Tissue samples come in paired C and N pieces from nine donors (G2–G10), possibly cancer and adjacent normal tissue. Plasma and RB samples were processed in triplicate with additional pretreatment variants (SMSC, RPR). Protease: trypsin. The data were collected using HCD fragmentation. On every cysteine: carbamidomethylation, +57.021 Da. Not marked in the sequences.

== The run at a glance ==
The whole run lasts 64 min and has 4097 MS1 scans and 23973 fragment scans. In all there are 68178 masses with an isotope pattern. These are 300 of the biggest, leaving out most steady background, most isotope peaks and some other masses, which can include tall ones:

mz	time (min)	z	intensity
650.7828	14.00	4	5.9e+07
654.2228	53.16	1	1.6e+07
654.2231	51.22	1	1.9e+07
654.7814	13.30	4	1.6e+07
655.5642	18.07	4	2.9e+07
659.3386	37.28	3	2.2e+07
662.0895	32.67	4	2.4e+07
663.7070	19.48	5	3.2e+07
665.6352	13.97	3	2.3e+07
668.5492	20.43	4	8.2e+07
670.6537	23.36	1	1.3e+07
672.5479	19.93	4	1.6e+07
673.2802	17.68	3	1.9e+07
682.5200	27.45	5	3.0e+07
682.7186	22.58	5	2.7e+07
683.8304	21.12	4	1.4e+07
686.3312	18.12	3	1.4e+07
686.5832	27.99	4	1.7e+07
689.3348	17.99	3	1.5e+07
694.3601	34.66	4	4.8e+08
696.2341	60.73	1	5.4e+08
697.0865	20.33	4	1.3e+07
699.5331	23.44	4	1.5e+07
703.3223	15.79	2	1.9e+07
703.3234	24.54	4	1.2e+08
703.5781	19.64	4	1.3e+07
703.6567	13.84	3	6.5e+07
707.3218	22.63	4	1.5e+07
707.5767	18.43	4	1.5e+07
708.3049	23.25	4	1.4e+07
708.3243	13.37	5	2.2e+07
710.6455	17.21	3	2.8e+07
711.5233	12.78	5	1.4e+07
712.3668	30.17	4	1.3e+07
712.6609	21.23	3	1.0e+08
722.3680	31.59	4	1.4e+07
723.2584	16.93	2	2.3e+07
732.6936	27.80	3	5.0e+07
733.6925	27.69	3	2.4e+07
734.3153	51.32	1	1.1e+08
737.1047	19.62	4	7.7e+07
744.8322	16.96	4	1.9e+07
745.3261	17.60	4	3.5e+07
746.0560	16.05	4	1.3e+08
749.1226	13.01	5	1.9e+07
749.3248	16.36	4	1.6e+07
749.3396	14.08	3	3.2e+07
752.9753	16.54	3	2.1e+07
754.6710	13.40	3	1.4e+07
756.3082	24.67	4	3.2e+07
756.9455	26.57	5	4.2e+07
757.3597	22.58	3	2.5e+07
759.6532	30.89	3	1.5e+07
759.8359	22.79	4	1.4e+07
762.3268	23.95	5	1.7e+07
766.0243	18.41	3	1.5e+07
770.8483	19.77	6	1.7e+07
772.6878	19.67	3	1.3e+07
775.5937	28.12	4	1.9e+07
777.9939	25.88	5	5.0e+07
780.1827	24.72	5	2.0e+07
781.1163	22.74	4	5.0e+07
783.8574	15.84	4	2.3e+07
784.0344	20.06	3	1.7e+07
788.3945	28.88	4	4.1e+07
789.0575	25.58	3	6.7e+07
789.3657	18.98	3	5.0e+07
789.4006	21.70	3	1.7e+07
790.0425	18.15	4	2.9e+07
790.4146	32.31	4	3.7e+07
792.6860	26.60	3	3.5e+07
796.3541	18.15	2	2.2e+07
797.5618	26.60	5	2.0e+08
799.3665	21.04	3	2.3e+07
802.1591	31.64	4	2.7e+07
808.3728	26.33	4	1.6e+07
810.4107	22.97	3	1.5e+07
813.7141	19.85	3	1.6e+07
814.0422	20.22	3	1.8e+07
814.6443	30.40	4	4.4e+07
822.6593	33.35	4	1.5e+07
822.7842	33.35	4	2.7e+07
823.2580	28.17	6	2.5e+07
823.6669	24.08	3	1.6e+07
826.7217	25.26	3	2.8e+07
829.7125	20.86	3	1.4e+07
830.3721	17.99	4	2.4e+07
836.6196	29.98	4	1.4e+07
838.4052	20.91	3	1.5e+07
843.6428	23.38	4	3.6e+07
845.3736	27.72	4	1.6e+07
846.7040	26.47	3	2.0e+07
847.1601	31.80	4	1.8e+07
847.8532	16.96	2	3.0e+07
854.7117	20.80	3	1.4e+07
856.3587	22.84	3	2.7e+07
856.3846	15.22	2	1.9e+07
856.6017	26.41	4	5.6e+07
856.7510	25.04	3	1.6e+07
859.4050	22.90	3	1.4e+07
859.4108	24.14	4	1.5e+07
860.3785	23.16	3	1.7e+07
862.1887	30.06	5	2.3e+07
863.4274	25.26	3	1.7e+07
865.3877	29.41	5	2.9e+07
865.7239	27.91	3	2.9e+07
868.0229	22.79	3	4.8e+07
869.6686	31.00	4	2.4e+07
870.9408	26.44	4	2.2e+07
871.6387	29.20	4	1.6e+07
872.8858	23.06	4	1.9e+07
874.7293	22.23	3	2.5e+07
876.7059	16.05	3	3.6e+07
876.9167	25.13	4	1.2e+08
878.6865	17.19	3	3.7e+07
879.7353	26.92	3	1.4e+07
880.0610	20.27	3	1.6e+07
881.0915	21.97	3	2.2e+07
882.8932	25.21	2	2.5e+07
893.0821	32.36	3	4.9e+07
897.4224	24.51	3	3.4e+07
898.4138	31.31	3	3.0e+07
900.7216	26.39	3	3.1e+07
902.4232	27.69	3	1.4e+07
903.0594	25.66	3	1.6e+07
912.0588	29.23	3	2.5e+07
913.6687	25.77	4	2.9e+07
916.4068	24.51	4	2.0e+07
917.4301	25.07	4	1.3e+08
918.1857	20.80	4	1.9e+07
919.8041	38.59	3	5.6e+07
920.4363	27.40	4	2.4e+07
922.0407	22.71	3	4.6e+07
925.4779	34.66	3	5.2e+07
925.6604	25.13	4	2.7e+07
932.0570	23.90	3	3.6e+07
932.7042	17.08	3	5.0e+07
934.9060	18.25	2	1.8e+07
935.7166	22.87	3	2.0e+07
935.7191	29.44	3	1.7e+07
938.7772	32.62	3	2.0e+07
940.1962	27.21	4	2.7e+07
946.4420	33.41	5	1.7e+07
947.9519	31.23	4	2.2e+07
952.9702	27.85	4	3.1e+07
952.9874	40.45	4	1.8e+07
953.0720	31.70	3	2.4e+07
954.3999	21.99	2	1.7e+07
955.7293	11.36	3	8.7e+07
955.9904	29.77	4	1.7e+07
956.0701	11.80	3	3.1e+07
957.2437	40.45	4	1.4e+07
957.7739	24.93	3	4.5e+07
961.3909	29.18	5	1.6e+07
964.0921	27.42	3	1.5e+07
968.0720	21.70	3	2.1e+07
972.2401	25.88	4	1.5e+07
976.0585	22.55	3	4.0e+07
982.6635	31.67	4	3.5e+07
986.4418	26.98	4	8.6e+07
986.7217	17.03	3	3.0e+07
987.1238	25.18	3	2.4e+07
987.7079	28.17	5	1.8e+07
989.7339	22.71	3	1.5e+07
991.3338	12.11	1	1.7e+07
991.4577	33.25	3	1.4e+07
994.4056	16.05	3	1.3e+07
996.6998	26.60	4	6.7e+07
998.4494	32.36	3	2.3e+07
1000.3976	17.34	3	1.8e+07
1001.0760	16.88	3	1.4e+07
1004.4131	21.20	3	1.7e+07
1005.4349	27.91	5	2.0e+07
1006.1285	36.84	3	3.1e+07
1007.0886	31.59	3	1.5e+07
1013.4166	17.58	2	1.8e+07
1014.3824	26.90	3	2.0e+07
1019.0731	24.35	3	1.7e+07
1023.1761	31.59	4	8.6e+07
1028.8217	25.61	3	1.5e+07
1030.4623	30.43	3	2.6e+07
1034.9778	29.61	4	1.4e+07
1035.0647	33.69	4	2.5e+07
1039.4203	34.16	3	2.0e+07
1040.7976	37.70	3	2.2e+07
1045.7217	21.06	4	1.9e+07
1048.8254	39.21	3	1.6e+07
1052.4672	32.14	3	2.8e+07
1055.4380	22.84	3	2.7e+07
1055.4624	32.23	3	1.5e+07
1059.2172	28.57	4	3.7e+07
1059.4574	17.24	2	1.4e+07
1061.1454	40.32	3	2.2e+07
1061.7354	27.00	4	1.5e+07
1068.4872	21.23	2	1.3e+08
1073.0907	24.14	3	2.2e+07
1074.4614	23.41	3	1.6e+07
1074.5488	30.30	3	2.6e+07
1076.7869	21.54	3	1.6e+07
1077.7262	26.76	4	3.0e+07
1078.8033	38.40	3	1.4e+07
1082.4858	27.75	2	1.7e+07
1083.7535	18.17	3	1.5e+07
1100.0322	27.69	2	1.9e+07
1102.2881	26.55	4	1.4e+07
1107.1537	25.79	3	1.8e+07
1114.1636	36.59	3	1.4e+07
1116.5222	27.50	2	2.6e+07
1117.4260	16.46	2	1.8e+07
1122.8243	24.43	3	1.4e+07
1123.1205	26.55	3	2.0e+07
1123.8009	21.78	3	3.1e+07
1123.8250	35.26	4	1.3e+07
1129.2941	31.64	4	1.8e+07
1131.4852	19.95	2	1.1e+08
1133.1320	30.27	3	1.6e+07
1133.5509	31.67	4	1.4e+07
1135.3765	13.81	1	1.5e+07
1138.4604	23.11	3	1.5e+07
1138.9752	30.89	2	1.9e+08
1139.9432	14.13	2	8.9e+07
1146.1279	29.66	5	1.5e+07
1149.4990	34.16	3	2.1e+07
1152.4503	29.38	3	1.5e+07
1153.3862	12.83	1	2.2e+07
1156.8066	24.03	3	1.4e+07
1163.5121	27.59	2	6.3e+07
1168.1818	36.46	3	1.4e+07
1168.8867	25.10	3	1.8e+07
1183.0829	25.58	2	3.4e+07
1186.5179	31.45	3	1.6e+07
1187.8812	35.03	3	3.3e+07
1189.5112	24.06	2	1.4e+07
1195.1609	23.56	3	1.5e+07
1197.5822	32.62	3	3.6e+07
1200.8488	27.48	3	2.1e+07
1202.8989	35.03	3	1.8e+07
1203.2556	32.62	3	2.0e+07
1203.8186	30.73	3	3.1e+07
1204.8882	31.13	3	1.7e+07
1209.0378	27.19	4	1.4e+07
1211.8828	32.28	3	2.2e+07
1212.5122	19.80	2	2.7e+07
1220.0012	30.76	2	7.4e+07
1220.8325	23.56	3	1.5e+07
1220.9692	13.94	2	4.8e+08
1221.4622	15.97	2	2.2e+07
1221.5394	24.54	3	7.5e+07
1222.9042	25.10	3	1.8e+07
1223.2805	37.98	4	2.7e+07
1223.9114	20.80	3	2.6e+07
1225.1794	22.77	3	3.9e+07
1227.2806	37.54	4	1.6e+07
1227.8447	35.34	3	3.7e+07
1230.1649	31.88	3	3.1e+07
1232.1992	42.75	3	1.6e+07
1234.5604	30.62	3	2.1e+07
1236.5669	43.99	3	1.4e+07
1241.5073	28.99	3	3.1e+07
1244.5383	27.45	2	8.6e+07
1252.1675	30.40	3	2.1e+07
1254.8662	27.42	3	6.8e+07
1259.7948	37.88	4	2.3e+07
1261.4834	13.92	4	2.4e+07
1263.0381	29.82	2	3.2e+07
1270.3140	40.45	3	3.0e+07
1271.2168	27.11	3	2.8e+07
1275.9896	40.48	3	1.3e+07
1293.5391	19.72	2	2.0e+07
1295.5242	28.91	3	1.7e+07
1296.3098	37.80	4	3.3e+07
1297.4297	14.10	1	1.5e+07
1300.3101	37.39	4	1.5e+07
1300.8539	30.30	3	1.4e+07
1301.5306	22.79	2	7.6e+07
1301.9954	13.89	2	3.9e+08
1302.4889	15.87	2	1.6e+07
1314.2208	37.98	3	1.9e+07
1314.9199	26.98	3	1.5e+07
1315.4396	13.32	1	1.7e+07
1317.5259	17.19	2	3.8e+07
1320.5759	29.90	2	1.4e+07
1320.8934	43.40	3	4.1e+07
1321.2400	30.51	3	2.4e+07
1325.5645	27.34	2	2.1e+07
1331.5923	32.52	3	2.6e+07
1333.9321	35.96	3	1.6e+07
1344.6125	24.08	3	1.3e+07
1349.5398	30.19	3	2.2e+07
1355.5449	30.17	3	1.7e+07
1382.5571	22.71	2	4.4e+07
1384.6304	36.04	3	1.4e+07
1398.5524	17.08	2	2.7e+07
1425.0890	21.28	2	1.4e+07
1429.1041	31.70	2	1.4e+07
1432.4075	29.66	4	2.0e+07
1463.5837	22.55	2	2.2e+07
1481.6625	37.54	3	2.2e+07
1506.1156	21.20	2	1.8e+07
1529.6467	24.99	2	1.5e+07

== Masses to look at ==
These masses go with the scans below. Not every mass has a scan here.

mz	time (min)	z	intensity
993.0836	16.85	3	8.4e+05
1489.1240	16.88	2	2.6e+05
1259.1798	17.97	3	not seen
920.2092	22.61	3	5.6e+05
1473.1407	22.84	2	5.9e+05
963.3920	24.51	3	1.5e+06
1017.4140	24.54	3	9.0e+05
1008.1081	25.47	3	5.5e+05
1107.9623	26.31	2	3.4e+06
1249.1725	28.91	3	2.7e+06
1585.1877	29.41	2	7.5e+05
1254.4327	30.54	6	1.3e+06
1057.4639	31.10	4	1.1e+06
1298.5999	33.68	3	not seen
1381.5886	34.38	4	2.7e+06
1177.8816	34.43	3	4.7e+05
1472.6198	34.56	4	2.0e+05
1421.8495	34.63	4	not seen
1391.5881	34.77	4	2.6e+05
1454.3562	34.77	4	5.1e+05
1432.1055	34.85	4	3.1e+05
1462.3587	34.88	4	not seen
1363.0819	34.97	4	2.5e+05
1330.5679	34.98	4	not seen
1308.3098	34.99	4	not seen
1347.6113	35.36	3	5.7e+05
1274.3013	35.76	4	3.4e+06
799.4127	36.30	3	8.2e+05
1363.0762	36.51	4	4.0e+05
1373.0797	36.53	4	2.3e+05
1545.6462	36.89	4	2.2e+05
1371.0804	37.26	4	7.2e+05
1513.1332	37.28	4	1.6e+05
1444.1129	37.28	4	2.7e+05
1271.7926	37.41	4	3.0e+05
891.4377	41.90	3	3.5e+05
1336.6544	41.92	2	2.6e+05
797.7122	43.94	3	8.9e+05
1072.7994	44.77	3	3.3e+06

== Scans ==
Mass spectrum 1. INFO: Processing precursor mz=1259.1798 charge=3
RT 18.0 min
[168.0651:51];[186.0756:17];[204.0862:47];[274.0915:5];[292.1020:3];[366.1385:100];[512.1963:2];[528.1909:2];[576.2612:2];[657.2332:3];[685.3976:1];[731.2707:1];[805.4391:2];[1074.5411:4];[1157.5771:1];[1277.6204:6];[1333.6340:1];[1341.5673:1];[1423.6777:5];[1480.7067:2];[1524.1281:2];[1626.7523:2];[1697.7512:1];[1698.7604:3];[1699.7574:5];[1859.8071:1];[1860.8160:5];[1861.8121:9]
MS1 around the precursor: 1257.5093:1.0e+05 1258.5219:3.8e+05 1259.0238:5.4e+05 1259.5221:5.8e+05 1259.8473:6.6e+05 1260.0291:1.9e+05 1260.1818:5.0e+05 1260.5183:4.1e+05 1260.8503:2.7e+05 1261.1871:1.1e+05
Match: not identified

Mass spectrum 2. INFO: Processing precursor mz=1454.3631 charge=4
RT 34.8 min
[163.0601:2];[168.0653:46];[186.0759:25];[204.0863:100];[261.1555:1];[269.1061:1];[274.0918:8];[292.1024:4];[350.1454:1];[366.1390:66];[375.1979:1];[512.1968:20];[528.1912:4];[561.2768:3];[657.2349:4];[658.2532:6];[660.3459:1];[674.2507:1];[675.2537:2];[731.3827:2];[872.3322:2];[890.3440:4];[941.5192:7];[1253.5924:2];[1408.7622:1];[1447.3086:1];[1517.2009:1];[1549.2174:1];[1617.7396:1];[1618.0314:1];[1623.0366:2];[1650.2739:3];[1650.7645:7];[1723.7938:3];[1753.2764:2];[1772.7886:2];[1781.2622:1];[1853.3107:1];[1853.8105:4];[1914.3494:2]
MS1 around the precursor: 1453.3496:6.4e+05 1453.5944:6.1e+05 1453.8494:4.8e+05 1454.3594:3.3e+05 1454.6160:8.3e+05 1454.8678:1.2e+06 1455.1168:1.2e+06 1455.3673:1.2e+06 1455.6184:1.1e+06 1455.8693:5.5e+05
Match: unknown

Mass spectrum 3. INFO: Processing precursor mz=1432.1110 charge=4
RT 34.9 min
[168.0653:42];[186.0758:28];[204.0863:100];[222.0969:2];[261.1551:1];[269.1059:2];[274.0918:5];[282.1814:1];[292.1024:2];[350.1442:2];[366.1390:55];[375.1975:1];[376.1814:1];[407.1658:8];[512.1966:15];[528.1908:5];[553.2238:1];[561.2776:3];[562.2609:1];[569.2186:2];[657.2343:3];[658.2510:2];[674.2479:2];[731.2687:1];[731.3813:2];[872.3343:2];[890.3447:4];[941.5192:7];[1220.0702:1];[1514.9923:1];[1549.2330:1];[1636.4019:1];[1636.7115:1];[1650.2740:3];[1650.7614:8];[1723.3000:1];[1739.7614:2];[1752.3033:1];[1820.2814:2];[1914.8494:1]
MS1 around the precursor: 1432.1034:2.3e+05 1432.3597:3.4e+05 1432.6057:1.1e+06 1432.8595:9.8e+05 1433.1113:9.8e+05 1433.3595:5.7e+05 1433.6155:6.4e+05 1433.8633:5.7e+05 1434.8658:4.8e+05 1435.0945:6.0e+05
Match: none found

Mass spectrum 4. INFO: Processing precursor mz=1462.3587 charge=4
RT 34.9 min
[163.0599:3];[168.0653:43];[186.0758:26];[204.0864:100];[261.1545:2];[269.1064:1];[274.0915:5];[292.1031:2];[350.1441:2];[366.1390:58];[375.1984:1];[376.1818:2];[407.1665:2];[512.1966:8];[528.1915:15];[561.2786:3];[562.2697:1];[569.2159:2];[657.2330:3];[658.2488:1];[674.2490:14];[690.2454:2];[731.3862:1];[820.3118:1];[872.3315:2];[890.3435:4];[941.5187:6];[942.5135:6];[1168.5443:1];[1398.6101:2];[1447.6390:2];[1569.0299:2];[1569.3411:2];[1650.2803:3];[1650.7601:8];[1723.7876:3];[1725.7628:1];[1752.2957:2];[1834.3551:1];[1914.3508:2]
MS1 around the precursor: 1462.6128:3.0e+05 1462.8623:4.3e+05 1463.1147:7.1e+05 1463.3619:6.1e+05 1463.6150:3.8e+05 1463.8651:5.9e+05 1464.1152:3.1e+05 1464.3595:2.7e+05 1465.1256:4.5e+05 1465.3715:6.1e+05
Match: unknown

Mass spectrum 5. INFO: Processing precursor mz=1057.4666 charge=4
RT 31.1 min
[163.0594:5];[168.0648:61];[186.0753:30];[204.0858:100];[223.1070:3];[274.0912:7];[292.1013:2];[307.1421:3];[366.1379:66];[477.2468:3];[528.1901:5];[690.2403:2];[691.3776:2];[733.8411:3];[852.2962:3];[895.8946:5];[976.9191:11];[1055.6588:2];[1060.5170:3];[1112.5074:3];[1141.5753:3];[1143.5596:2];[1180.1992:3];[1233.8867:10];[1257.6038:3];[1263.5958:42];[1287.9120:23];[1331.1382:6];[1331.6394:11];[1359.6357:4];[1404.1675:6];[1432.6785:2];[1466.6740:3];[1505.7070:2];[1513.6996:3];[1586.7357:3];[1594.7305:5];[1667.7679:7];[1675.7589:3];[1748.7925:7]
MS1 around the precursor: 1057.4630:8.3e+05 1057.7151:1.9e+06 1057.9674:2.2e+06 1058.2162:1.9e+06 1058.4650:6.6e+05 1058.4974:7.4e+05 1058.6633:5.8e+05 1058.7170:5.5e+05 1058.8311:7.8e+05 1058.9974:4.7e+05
Match: unassigned

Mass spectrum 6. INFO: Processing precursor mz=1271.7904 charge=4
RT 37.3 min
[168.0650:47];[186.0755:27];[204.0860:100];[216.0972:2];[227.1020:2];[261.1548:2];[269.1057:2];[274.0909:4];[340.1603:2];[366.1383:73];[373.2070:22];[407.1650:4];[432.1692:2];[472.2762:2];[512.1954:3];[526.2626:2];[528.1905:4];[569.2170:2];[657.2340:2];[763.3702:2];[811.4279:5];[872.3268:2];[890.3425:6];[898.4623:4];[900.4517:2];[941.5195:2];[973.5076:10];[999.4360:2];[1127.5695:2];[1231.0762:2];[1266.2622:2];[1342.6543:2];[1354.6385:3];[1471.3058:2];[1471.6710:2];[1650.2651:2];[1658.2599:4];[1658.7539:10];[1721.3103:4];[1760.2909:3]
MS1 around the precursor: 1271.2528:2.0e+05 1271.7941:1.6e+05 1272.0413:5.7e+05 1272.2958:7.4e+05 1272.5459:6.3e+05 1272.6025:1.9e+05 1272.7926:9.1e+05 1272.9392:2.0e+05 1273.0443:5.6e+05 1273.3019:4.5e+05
Match: not identified

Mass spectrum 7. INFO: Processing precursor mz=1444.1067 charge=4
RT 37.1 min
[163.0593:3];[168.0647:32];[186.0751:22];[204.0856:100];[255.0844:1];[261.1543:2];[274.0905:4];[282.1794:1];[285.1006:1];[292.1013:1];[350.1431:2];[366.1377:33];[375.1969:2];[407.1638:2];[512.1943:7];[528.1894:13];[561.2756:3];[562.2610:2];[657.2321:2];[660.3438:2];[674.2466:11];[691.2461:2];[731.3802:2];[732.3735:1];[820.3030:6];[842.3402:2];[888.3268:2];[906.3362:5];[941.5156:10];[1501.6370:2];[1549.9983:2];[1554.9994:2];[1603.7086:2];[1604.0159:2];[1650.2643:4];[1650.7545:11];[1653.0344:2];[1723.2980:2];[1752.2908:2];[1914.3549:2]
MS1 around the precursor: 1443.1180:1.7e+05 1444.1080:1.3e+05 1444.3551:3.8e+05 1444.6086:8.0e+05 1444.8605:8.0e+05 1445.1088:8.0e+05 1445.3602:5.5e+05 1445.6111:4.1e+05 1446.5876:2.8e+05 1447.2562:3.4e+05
Match: no peptide assigned

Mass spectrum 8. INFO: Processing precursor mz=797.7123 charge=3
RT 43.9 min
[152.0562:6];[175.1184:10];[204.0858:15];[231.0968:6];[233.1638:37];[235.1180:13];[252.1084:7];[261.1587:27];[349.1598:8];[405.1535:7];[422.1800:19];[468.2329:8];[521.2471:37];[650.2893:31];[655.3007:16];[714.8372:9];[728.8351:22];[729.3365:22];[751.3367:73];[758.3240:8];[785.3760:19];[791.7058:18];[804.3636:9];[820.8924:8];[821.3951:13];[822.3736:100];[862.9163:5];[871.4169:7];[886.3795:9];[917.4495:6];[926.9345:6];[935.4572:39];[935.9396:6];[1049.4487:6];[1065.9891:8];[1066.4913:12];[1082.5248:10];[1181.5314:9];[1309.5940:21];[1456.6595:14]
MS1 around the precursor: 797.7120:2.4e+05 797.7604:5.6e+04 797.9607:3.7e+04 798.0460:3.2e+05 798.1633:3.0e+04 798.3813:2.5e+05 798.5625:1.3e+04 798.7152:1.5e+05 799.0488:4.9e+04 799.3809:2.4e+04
Match: IFYPHNFFDQFLATEVCSR - 0.99
Peaks accounted for:
[152.0562:6] "?";[175.1184:10] "y1";[204.0858:15] "?";[231.0968:6] "int(TE)";[233.1638:37] "a2";[235.1180:13] "int(PH)";[252.1084:7] "int(HN)";[261.1587:27] "b2";[349.1598:8] "int(PHN)";[405.1535:7] "y3-NH3";[422.1800:19] "y3";[468.2329:8] "y8^2";[521.2471:37] "y4";[650.2893:31] "y5";[655.3007:16] "b10^2";[714.8372:9] "?";[728.8351:22] "b11^2";[729.3365:22] "b11^2+i";[751.3367:73] "y6";[758.3240:8] "int(PHNFFD)";[785.3760:19] "b12^2";[791.7058:18] "precursor-H2O^3";[804.3636:9] "y7-H2O";[820.8924:8] "b13^2";[821.3951:13] "b13^2+i";[822.3736:100] "y7";[862.9163:5] "?";[871.4169:7] "b14^2";[886.3795:9] "?";[917.4495:6] "y8-H2O";[926.9345:6] "b15-H2O^2";[935.4572:39] "y8";[935.9396:6] "b15^2";[1049.4487:6] "?";[1065.9891:8] "y17^2";[1066.4913:12] "y17^2+i";[1082.5248:10] "y9";[1181.5314:9] "b9";[1309.5940:21] "b10";[1456.6595:14] "b11"

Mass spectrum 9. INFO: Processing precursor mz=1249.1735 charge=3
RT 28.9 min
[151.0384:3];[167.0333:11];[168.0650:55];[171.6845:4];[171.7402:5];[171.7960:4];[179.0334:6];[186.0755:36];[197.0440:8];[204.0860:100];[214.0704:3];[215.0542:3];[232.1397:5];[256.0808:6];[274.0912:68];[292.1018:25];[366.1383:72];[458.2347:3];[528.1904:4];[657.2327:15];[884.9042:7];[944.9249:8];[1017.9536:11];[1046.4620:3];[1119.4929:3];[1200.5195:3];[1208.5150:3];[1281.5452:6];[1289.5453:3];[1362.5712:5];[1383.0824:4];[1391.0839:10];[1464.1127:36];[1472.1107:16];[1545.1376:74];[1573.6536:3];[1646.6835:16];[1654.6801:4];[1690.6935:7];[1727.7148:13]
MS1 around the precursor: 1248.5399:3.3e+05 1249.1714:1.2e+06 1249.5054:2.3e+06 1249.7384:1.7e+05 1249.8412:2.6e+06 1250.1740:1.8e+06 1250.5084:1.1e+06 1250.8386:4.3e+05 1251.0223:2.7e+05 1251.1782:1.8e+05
Match: unassigned

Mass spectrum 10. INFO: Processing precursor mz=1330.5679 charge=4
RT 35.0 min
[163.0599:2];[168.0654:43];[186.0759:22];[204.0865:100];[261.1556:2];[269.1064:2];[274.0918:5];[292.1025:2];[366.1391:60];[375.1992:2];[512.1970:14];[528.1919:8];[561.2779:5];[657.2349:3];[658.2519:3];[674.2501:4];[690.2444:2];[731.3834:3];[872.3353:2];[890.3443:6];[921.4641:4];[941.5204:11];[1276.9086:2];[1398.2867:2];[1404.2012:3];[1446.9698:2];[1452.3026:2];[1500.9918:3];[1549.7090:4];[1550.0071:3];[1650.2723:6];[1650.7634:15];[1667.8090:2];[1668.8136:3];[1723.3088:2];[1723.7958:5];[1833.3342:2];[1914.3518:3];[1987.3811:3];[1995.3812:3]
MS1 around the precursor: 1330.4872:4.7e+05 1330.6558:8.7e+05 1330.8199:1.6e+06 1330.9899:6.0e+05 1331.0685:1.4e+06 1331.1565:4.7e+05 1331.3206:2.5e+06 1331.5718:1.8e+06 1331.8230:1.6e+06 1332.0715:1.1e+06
Match: no reliable match

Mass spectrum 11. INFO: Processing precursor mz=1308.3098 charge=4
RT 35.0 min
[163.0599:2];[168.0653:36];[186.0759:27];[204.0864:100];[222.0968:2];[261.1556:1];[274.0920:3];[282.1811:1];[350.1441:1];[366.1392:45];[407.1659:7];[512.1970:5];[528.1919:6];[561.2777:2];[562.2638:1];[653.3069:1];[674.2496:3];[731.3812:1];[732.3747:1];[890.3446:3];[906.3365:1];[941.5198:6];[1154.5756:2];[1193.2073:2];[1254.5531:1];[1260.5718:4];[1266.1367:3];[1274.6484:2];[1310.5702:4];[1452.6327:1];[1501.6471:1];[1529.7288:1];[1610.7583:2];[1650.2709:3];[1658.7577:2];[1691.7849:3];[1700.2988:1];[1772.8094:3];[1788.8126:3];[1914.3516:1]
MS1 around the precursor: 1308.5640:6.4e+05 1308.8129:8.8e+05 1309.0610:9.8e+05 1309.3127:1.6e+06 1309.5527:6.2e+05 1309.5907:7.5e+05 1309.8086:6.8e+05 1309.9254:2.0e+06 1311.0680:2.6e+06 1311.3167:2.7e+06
Match: no confident match

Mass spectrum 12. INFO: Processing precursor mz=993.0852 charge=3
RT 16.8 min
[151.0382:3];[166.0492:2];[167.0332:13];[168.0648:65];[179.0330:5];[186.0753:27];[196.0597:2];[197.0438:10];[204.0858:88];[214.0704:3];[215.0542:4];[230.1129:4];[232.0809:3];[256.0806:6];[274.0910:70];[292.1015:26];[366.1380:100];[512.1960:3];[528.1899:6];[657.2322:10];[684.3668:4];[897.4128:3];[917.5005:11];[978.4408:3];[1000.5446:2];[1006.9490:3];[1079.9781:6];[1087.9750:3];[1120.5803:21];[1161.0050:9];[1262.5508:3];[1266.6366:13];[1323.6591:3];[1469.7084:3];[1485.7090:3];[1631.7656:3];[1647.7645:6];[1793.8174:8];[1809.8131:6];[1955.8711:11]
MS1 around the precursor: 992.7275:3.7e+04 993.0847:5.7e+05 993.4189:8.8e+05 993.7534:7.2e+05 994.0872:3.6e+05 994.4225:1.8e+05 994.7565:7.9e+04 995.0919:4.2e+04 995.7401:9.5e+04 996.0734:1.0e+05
Match: TQIQN[+2059.7349]VSK - 0.90
Peaks accounted for:
[151.0382:3] "?";[166.0492:2] "?";[167.0332:13] "?";[168.0648:65] "oxonium HexNAc-2H2O";[179.0330:5] "?";[186.0753:27] "oxonium HexNAc-H2O";[196.0597:2] "?";[197.0438:10] "?";[204.0858:88] "oxonium HexNAc";[214.0704:3] "?";[215.0542:4] "?";[230.1129:4] "b2";[232.0809:3] "?";[256.0806:6] "?";[274.0910:70] "oxonium NeuAc-H2O";[292.1015:26] "oxonium NeuAc";[366.1380:100] "oxonium HexHexNAc";[512.1960:3] "oxonium HexHexNAcFuc";[528.1899:6] "oxonium Hex2HexNAc";[657.2322:10] "oxonium HexHexNAcNeuAc";[684.3668:4] "b6";[897.4128:3] "?";[917.5005:11] "Y0";[978.4408:3] "?";[1000.5446:2] "?";[1006.9490:3] "?";[1079.9781:6] "?";[1087.9750:3] "?";[1120.5803:21] "Y1";[1161.0050:9] "?";[1262.5508:3] "?";[1266.6366:13] "Y1+Fuc";[1323.6591:3] "Y2";[1469.7084:3] "Y2+Fuc";[1485.7090:3] "Y3";[1631.7656:3] "?";[1647.7645:6] "Y4";[1793.8174:8] "?";[1809.8131:6] "Y5";[1955.8711:11] "?"

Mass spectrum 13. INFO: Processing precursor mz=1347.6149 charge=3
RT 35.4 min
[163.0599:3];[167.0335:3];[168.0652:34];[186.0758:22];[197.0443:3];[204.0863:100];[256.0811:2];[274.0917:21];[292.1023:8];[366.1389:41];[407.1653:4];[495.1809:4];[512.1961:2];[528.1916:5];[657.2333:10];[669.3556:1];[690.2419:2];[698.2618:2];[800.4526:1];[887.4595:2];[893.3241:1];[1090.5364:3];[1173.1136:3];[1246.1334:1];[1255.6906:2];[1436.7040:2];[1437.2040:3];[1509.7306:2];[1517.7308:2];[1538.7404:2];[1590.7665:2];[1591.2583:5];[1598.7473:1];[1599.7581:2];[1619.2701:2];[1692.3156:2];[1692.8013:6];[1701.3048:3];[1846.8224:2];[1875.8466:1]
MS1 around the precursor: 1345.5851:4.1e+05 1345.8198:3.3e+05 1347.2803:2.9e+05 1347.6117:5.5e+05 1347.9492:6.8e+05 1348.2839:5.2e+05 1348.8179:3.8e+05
Match: no confident match

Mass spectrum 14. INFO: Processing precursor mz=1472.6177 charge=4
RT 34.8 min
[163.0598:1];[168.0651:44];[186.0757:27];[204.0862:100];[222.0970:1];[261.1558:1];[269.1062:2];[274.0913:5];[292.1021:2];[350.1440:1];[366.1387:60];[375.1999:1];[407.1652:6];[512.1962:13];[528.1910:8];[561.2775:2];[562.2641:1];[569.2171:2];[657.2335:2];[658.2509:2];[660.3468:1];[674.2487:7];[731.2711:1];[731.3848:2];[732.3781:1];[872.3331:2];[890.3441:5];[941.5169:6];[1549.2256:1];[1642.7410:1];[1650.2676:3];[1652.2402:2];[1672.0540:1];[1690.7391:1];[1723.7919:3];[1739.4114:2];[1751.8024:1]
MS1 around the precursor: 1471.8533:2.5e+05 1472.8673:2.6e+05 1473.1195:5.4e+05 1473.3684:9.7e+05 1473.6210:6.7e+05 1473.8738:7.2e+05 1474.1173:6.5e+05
Match: MHYDQSQPPYYN[+2789.9993]VTAM[+15.9949]NVPIAVWNGGK with an M+1 precursor - 0.90
Peaks accounted for:
[163.0598:1] "?";[168.0651:44] "oxonium HexNAc-2H2O";[186.0757:27] "oxonium HexNAc-H2O";[204.0862:100] "oxonium HexNAc";[222.0970:1] "?";[261.1558:1] "y3";[269.1062:2] "b2";[274.0913:5] "oxonium NeuAc-H2O";[292.1021:2] "oxonium NeuAc";[350.1440:1] "?";[366.1387:60] "oxonium HexHexNAc";[375.1999:1] "y4";[407.1652:6] "?";[512.1962:13] "oxonium HexHexNAcFuc";[528.1910:8] "oxonium Hex2HexNAc";[561.2775:2] "y5";[562.2641:1] "?";[569.2171:2] "?";[657.2335:2] "oxonium HexHexNAcNeuAc";[658.2509:2] "?";[660.3468:1] "y6";[674.2487:7] "?";[731.2711:1] "?";[731.3848:2] "y7";[732.3781:1] "?";[872.3331:2] "b7-H2O";[890.3441:5] "b7";[941.5169:6] "y9";[1549.2256:1] "?";[1642.7410:1] "?";[1650.2676:3] "Y1^2";[1652.2402:2] "?";[1672.0540:1] "?";[1690.7391:1] "?";[1723.7919:3] "?";[1739.4114:2] "?";[1751.8024:1] "Y2^2"

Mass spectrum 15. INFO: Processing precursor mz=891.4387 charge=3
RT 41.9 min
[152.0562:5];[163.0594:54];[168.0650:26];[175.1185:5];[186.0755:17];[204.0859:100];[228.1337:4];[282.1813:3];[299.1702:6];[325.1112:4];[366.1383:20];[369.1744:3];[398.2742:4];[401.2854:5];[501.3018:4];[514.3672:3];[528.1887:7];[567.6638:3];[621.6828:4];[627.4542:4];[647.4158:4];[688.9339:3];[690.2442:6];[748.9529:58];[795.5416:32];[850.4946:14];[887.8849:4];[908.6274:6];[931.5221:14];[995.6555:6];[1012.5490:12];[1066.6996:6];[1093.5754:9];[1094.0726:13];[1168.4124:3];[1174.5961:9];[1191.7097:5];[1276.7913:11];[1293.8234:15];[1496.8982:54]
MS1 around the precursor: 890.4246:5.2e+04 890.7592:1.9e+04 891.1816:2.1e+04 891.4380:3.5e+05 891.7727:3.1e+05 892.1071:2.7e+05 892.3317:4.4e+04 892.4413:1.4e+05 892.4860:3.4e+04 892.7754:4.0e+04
Match: LN[+1378.4757]ASLPALLLIR - 0.90
Peaks accounted for:
[152.0562:5] "?";[163.0594:54] "?";[168.0650:26] "oxonium HexNAc-2H2O";[175.1185:5] "y1";[186.0755:17] "oxonium HexNAc-H2O";[204.0859:100] "oxonium HexNAc";[228.1337:4] "b2";[282.1813:3] "int(LPA)";[299.1702:6] "b3";[325.1112:4] "?";[366.1383:20] "oxonium HexHexNAc";[369.1744:3] "b4-NH3";[398.2742:4] "y7^2";[401.2854:5] "y3";[501.3018:4] "?";[514.3672:3] "y4";[528.1887:7] "oxonium Hex2HexNAc";[567.6638:3] "?";[621.6828:4] "?";[627.4542:4] "y5";[647.4158:4] "Y0^2";[688.9339:3] "?";[690.2442:6] "?";[748.9529:58] "Y1^2";[795.5416:32] "y7";[850.4946:14] "Y2^2";[887.8849:4] "?";[908.6274:6] "y8";[931.5221:14] "Y3^2";[995.6555:6] "y9";[1012.5490:12] "Y4^2";[1066.6996:6] "y10";[1093.5754:9] "Y5^2";[1094.0726:13] "Y5^2+i";[1168.4124:3] "?";[1174.5961:9] "?";[1191.7097:5] "?";[1276.7913:11] "?";[1293.8234:15] "Y0";[1496.8982:54] "Y1"

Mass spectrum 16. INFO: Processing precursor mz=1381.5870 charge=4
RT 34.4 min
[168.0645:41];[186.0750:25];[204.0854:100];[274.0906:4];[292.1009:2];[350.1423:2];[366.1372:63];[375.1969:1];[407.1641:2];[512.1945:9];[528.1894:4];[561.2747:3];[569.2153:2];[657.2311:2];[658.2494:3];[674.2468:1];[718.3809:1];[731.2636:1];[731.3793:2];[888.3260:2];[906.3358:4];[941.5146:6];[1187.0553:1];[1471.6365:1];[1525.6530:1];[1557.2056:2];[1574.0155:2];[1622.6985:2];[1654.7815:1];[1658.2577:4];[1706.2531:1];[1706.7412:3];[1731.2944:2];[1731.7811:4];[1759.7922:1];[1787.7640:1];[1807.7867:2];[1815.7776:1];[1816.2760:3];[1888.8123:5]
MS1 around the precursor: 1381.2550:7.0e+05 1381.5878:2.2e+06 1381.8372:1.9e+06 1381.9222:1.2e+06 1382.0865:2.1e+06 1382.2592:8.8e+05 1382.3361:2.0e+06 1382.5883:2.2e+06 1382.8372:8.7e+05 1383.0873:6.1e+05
Match: unidentified

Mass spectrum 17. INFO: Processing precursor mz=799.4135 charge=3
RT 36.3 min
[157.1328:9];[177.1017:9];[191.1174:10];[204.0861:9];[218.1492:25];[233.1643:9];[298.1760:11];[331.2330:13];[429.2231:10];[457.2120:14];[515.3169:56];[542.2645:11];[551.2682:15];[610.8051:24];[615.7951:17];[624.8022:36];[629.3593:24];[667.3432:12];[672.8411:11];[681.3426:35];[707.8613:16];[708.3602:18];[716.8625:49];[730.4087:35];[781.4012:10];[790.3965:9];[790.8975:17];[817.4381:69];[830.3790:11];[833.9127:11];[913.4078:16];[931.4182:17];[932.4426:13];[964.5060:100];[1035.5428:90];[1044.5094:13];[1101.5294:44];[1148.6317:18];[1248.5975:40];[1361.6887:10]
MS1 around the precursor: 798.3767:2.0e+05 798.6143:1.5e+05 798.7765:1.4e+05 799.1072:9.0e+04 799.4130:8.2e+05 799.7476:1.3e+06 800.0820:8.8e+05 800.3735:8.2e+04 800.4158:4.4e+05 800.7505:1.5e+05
Match: YVGHSQGTTIGFIAFSTNPSLAK - 0.99
Peaks accounted for:
[157.1328:9] "?";[177.1017:9] "?";[191.1174:10] "?";[204.0861:9] "?";[218.1492:25] "y2";[233.1643:9] "?";[298.1760:11] "int(PSL)";[331.2330:13] "y3";[429.2231:10] "?";[457.2120:14] "?";[515.3169:56] "y5";[542.2645:11] "b11-H2O^2";[551.2682:15] "b11^2";[610.8051:24] "?";[615.7951:17] "b12-H2O^2";[624.8022:36] "b12^2";[629.3593:24] "y6";[667.3432:12] "?";[672.8411:11] "?";[681.3426:35] "b13^2";[707.8613:16] "b14-H2O^2";[708.3602:18] "b14-H2O^2+i";[716.8625:49] "b14^2";[730.4087:35] "y7";[781.4012:10] "?";[790.3965:9] "b15^2";[790.8975:17] "b15^2+i";[817.4381:69] "y8";[830.3790:11] "b8";[833.9127:11] "b16^2";[913.4078:16] "b9-H2O";[931.4182:17] "b9";[932.4426:13] "?";[964.5060:100] "y9";[1035.5428:90] "y10";[1044.5094:13] "b10";[1101.5294:44] "b11";[1148.6317:18] "y11";[1248.5975:40] "b12";[1361.6887:10] "b13"

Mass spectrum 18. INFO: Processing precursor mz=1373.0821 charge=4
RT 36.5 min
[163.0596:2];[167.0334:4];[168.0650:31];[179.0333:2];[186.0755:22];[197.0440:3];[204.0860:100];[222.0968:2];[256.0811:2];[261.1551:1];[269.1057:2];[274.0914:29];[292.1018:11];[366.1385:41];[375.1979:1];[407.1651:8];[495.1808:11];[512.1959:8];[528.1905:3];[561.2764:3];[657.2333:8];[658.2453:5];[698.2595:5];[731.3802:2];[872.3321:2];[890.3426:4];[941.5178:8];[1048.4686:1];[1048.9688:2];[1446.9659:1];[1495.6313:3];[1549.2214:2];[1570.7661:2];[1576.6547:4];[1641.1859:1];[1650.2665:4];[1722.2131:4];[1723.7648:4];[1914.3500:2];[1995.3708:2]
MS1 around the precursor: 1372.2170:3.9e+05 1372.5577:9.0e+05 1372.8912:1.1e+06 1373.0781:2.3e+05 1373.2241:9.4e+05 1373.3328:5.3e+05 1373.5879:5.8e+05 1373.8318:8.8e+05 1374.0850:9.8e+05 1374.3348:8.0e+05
Match: none found

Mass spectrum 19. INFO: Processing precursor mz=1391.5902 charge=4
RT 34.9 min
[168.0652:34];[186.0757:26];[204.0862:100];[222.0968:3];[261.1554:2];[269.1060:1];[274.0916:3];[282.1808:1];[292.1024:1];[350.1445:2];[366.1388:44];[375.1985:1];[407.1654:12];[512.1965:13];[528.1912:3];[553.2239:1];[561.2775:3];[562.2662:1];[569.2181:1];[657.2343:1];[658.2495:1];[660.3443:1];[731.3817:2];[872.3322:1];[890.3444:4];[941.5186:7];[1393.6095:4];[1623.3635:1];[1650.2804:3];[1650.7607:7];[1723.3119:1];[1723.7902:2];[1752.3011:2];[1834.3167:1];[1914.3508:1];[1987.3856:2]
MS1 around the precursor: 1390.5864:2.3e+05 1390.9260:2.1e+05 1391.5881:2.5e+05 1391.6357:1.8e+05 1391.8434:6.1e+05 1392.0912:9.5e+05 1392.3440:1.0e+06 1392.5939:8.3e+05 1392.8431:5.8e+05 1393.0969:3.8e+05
Match: no reliable match

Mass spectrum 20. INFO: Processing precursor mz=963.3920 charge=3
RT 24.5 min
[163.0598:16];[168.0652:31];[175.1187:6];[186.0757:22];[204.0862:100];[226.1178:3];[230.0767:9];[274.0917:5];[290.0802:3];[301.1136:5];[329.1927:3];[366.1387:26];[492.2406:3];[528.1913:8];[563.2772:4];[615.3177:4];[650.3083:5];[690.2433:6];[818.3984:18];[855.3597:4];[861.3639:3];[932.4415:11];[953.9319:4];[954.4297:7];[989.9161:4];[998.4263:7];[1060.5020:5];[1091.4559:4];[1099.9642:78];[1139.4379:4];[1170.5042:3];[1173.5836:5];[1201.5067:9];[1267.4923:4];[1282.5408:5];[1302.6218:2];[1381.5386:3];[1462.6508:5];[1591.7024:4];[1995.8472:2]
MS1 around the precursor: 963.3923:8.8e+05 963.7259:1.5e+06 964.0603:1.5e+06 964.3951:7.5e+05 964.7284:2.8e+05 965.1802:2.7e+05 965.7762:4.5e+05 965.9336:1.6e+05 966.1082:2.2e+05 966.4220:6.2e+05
Match: NDAGSYECEIQNPASANR with an N-glycan of about 892 Da, composition not settled - 0.90
Peaks accounted for:
[163.0598:16] "?";[168.0652:31] "oxonium HexNAc-2H2O";[175.1187:6] "y1";[186.0757:22] "oxonium HexNAc-H2O";[204.0862:100] "oxonium HexNAc";[226.1178:3] "?";[230.0767:9] "b2";[274.0917:5] "?";[290.0802:3] "int(EC)";[301.1136:5] "b3";[329.1927:3] "?";[366.1387:26] "oxonium HexHexNAc";[492.2406:3] "?";[528.1913:8] "oxonium Hex2HexNAc";[563.2772:4] "?";[615.3177:4] "y6";[650.3083:5] "?";[690.2433:6] "?";[818.3984:18] "?";[855.3597:4] "Y3^3";[861.3639:3] "?";[932.4415:11] "?";[953.9319:4] "?";[954.4297:7] "?";[989.9161:4] "?";[998.4263:7] "Y0^2";[1060.5020:5] "?";[1091.4559:4] "?";[1099.9642:78] "Y1^2";[1139.4379:4] "b10";[1170.5042:3] "?";[1173.5836:5] "?";[1201.5067:9] "Y2^2";[1267.4923:4] "b11";[1282.5408:5] "Y3^2";[1302.6218:2] "?";[1381.5386:3] "b12";[1462.6508:5] "?";[1591.7024:4] "?";[1995.8472:2] "Y0"

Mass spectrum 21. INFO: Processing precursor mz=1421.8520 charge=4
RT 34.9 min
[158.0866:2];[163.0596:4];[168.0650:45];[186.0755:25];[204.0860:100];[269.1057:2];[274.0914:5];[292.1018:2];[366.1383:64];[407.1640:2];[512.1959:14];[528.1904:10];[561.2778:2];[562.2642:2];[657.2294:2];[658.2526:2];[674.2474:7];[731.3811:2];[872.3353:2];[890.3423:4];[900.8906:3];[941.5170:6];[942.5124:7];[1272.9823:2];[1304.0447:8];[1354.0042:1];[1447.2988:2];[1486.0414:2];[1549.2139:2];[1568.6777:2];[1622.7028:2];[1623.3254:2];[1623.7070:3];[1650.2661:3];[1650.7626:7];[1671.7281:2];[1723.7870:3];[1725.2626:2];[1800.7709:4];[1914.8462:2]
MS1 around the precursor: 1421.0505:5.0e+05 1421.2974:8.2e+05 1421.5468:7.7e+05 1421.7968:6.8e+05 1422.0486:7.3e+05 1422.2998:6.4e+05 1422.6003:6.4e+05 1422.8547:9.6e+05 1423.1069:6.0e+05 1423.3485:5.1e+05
Match: unassigned

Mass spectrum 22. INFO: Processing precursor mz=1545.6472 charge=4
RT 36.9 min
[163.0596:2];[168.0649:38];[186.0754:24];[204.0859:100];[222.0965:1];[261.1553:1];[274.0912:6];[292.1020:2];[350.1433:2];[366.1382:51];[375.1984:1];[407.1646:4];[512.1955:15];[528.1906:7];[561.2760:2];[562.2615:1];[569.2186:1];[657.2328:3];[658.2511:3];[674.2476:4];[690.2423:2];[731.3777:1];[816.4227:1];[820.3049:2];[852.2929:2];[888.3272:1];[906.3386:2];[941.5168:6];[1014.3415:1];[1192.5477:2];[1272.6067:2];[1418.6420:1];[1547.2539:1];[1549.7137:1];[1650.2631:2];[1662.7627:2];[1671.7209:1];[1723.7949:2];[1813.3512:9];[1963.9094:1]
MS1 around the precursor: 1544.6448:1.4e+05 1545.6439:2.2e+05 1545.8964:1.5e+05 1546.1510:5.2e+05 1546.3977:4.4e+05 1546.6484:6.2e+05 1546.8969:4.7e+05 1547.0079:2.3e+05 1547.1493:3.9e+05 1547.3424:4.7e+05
Match: unassigned

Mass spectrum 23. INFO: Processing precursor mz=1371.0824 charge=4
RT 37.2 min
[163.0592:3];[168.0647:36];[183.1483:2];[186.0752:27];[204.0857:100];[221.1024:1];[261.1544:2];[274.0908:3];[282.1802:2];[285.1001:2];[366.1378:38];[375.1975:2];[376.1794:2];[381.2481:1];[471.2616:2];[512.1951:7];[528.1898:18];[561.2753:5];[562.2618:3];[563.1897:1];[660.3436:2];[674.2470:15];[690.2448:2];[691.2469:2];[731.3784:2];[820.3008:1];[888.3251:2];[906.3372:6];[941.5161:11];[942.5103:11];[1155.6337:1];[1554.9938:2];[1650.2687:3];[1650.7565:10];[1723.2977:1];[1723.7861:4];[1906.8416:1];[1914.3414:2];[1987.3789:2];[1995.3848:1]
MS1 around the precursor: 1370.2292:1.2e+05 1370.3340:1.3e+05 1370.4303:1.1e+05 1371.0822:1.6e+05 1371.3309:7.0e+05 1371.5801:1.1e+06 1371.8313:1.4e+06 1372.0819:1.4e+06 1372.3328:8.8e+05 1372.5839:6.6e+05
Match: unknown

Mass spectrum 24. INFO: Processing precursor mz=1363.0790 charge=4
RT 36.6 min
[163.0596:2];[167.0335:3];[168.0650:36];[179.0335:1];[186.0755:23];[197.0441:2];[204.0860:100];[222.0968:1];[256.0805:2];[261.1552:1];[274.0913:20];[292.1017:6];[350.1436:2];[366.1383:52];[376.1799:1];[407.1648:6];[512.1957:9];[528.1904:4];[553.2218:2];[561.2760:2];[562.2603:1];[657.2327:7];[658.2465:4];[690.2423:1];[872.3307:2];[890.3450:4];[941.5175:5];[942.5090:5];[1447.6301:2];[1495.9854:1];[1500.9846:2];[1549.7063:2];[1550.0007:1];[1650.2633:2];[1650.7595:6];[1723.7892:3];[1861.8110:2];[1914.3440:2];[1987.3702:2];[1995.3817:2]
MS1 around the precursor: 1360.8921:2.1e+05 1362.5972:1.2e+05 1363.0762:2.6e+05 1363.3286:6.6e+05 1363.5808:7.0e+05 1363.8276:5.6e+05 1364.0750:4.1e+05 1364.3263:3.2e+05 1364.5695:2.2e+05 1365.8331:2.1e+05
Match: unknown

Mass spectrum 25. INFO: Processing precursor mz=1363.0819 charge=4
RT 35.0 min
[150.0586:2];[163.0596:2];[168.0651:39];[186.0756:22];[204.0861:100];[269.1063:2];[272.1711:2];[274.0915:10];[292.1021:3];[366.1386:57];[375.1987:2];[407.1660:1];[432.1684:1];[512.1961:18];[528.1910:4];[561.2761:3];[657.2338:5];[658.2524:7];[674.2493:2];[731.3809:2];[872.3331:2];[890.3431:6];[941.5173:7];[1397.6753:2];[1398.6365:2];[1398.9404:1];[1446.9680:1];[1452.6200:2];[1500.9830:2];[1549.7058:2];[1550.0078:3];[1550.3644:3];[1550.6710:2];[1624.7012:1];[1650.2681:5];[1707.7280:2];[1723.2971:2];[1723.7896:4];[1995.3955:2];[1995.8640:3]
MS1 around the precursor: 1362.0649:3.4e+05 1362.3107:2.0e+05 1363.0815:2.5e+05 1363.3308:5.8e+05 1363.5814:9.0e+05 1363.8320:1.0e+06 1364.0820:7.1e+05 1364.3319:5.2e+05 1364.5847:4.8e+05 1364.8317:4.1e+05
Match: MHYDQSQPPYYN[+2350.8304]VTAM[+15.9949]NVPIAVWNGGK with an M+2 precursor - 0.90
Peaks accounted for:
[150.0586:2] "?";[163.0596:2] "?";[168.0651:39] "oxonium HexNAc-2H2O";[186.0756:22] "oxonium HexNAc-H2O";[204.0861:100] "oxonium HexNAc";[269.1063:2] "b2";[272.1711:2] "?";[274.0915:10] "oxonium NeuAc-H2O";[292.1021:3] "oxonium NeuAc";[366.1386:57] "oxonium HexHexNAc";[375.1987:2] "y4";[407.1660:1] "?";[432.1684:1] "b3";[512.1961:18] "oxonium HexHexNAcFuc";[528.1910:4] "oxonium Hex2HexNAc";[561.2761:3] "y5";[657.2338:5] "oxonium HexHexNAcNeuAc";[658.2524:7] "?";[674.2493:2] "?";[731.3809:2] "y7";[872.3331:2] "b7-H2O";[890.3431:6] "b7";[941.5173:7] "y9";[1397.6753:2] "?";[1398.6365:2] "?";[1398.9404:1] "?";[1446.9680:1] "?";[1452.6200:2] "?";[1500.9830:2] "?";[1549.7058:2] "?";[1550.0078:3] "?";[1550.3644:3] "?";[1550.6710:2] "?";[1624.7012:1] "?";[1650.2681:5] "Y1^2";[1707.7280:2] "?";[1723.2971:2] "Y1+Fuc^2";[1723.7896:4] "Y1+Fuc^2+i";[1995.3955:2] "?";[1995.8640:3] "?"

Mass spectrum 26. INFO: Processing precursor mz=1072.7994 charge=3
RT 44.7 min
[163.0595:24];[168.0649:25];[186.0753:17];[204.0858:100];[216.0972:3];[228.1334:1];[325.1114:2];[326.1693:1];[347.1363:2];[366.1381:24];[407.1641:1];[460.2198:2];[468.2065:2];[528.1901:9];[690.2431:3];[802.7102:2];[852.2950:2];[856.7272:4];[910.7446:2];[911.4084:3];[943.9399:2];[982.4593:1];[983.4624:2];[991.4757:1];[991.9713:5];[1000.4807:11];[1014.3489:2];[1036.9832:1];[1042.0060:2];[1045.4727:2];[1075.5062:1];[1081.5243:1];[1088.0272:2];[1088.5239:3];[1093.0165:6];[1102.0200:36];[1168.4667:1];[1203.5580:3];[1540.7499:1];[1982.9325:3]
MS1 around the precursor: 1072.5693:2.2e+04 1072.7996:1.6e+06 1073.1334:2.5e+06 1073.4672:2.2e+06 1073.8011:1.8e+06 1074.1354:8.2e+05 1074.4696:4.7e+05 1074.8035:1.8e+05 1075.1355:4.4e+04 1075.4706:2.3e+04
Match: unidentified

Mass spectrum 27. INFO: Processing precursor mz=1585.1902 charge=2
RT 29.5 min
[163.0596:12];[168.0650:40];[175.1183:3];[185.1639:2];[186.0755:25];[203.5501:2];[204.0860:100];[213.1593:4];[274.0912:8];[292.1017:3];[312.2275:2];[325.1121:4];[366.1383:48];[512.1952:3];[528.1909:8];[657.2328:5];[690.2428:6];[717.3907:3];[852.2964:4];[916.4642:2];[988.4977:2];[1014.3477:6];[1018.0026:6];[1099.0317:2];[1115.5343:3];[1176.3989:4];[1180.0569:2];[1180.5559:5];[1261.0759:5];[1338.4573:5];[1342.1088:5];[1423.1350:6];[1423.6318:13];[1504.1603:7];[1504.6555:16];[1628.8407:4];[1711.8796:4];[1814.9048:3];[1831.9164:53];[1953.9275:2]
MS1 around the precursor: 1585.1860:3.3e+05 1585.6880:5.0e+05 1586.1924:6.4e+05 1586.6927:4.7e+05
Match: IVVYNQPYINYSR with an N-glycan of about 1541 Da, composition not settled - 0.90
Peaks accounted for:
[163.0596:12] "?";[168.0650:40] "oxonium HexNAc-2H2O";[175.1183:3] "y1";[185.1639:2] "a2";[186.0755:25] "oxonium HexNAc-H2O";[203.5501:2] "?";[204.0860:100] "oxonium HexNAc";[213.1593:4] "b2";[274.0912:8] "?";[292.1017:3] "?";[312.2275:2] "b3";[325.1121:4] "?";[366.1383:48] "oxonium HexHexNAc";[512.1952:3] "?";[528.1909:8] "oxonium Hex2HexNAc";[657.2328:5] "?";[690.2428:6] "?";[717.3907:3] "b6";[852.2964:4] "?";[916.4642:2] "Y1^2";[988.4977:2] "?";[1014.3477:6] "?";[1018.0026:6] "Y2^2";[1099.0317:2] "Y3^2";[1115.5343:3] "?";[1176.3989:4] "?";[1180.0569:2] "Y4^2";[1180.5559:5] "Y4^2+i";[1261.0759:5] "Y5^2";[1338.4573:5] "?";[1342.1088:5] "?";[1423.1350:6] "?";[1423.6318:13] "?";[1504.1603:7] "?";[1504.6555:16] "?";[1628.8407:4] "Y0";[1711.8796:4] "?";[1814.9048:3] "?";[1831.9164:53] "Y1";[1953.9275:2] "?"

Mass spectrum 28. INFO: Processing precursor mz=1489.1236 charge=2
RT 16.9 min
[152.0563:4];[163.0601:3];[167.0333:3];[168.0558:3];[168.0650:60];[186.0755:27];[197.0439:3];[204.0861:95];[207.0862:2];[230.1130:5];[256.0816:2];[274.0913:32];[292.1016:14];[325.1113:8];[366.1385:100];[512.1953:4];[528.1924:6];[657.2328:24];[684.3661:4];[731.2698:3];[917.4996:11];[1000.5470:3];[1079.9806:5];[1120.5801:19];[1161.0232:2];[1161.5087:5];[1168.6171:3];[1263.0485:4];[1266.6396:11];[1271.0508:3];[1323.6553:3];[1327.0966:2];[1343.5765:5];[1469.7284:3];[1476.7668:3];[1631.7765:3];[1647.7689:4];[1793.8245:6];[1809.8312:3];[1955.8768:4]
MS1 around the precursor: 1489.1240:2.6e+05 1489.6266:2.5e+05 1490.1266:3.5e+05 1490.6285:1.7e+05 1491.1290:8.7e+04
Match: TQIQN[+2059.7349]VSK - 0.90
Peaks accounted for:
[152.0563:4] "?";[163.0601:3] "?";[167.0333:3] "?";[168.0558:3] "?";[168.0650:60] "oxonium HexNAc-2H2O";[186.0755:27] "oxonium HexNAc-H2O";[197.0439:3] "?";[204.0861:95] "oxonium HexNAc";[207.0862:2] "?";[230.1130:5] "b2";[256.0816:2] "?";[274.0913:32] "oxonium NeuAc-H2O";[292.1016:14] "oxonium NeuAc";[325.1113:8] "?";[366.1385:100] "oxonium HexHexNAc";[512.1953:4] "oxonium HexHexNAcFuc";[528.1924:6] "oxonium Hex2HexNAc";[657.2328:24] "oxonium HexHexNAcNeuAc";[684.3661:4] "b6";[731.2698:3] "?";[917.4996:11] "Y0";[1000.5470:3] "?";[1079.9806:5] "?";[1120.5801:19] "Y1";[1161.0232:2] "?";[1161.5087:5] "?";[1168.6171:3] "?";[1263.0485:4] "?";[1266.6396:11] "Y1+Fuc";[1271.0508:3] "?";[1323.6553:3] "Y2";[1327.0966:2] "?";[1343.5765:5] "?";[1469.7284:3] "Y2+Fuc";[1476.7668:3] "?";[1631.7765:3] "?";[1647.7689:4] "Y4";[1793.8245:6] "?";[1809.8312:3] "Y5";[1955.8768:4] "?"

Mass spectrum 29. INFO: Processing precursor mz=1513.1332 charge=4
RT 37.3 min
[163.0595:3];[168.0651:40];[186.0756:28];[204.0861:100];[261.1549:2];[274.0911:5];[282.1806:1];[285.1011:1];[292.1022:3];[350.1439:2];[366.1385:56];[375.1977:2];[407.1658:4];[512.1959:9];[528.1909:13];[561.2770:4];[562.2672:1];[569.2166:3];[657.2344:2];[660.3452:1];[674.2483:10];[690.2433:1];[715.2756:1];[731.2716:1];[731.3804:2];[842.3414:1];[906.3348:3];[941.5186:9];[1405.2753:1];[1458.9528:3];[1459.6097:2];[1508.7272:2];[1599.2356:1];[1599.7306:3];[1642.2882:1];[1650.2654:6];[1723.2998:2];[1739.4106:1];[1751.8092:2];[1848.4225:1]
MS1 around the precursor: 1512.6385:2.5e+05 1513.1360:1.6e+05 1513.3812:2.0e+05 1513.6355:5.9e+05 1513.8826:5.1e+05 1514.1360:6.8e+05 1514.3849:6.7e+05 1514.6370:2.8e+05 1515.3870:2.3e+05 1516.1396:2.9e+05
Match: M[+15.9949]HYDQSQPPYYN[+2952.0522]VTAMNVPIAVWNGGK with an M+1 precursor - 0.90
Peaks accounted for:
[163.0595:3] "?";[168.0651:40] "oxonium HexNAc-2H2O";[186.0756:28] "oxonium HexNAc-H2O";[204.0861:100] "oxonium HexNAc";[261.1549:2] "y3";[274.0911:5] "oxonium NeuAc-H2O";[282.1806:1] "int(PIA)";[285.1011:1] "b2";[292.1022:3] "oxonium NeuAc";[350.1439:2] "?";[366.1385:56] "oxonium HexHexNAc";[375.1977:2] "y4";[407.1658:4] "?";[512.1959:9] "oxonium HexHexNAcFuc";[528.1909:13] "oxonium Hex2HexNAc";[561.2770:4] "y5";[562.2672:1] "?";[569.2166:3] "?";[657.2344:2] "oxonium HexHexNAcNeuAc";[660.3452:1] "y6";[674.2483:10] "?";[690.2433:1] "?";[715.2756:1] "?";[731.2716:1] "?";[731.3804:2] "y7";[842.3414:1] "b7-CH4SO";[906.3348:3] "b7";[941.5186:9] "y9";[1405.2753:1] "?";[1458.9528:3] "?";[1459.6097:2] "?";[1508.7272:2] "?";[1599.2356:1] "?";[1599.7306:3] "?";[1642.2882:1] "?";[1650.2654:6] "Y1^2";[1723.2998:2] "Y1+Fuc^2";[1739.4106:1] "?";[1751.8092:2] "Y2^2";[1848.4225:1] "?"

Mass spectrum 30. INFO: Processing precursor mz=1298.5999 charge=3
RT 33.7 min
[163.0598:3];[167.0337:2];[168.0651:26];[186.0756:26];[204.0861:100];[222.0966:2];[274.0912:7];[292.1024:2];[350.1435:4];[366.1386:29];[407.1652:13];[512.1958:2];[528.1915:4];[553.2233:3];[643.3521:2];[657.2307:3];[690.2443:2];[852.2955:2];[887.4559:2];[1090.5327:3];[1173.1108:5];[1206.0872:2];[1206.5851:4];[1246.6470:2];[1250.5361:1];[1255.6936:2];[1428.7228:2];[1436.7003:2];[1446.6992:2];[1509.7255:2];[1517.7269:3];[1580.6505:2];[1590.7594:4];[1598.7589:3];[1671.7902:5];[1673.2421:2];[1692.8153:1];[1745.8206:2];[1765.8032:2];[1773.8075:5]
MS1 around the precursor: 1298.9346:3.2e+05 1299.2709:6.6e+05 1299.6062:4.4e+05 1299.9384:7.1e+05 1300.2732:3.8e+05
Match: unidentified

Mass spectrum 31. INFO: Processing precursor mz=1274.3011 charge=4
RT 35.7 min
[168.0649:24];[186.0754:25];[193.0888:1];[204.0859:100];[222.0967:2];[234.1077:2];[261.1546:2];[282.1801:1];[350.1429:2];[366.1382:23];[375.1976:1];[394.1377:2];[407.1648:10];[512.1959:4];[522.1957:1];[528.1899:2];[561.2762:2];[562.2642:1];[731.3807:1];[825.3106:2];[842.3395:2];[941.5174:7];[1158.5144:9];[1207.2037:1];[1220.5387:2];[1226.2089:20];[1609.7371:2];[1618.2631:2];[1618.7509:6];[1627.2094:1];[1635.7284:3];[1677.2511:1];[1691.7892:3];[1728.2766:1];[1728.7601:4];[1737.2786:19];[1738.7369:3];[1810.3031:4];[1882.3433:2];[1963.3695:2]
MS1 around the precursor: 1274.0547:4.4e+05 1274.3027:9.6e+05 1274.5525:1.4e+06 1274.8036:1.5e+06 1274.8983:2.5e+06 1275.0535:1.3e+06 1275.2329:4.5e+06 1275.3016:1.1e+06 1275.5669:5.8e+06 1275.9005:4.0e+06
Match: not identified

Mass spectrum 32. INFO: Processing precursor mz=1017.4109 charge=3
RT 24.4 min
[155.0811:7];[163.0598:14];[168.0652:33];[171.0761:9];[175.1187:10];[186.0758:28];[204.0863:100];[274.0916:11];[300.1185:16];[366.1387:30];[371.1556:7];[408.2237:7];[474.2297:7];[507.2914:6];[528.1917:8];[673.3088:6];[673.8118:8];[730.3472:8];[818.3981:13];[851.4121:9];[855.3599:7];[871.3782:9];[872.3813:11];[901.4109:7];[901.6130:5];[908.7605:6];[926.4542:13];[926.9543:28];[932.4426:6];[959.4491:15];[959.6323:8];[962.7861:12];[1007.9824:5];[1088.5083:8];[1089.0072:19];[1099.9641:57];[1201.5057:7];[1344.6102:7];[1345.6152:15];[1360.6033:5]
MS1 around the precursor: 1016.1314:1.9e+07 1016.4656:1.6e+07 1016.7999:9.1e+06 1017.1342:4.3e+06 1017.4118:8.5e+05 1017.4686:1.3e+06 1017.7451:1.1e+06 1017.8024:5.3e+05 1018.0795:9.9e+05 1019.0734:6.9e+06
Match: no peptide assigned

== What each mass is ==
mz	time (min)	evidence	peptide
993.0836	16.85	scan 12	TQIQN[+2059.7349]VSK
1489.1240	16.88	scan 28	TQIQN[+2059.7349]VSK
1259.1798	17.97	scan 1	unlabelled
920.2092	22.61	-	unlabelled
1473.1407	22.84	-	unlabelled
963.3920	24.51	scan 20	NDAGSYECEIQNPASANR plus an N-glycan near 892 Da; its composition is open
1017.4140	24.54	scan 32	unlabelled
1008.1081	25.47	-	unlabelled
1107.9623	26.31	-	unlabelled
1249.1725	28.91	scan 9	unlabelled
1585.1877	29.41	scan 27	IVVYNQPYINYSR plus an N-glycan near 1541 Da; its composition is open
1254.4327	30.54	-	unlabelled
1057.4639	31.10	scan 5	unlabelled
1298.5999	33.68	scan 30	unlabelled
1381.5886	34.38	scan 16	unlabelled
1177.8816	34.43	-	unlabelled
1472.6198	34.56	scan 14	MHYDQSQPPYYN[+2789.9993]VTAM[+15.9949]NVPIAVWNGGK with an M+1 precursor
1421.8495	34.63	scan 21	unlabelled
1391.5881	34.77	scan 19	unlabelled
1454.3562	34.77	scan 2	unlabelled
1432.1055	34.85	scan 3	unlabelled
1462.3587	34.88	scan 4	unlabelled
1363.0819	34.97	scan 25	MHYDQSQPPYYN[+2350.8304]VTAM[+15.9949]NVPIAVWNGGK with an M+2 precursor
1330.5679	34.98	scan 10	unlabelled
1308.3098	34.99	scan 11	unlabelled
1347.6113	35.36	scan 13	unlabelled
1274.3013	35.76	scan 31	unlabelled
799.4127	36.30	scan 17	YVGHSQGTTIGFIAFSTNPSLAK
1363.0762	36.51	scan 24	unlabelled
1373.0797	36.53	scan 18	unlabelled
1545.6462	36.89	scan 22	unlabelled
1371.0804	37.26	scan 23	unlabelled
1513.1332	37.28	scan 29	M[+15.9949]HYDQSQPPYYN[+2952.0522]VTAMNVPIAVWNGGK with an M+1 precursor
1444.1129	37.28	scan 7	unlabelled
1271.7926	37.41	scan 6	unlabelled
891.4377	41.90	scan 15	LN[+1378.4757]ASLPALLLIR
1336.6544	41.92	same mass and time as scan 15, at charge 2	LN[+1378.4757]ASLPALLLIR
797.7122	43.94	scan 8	IFYPHNFFDQFLATEVCSR
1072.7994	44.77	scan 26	unlabelled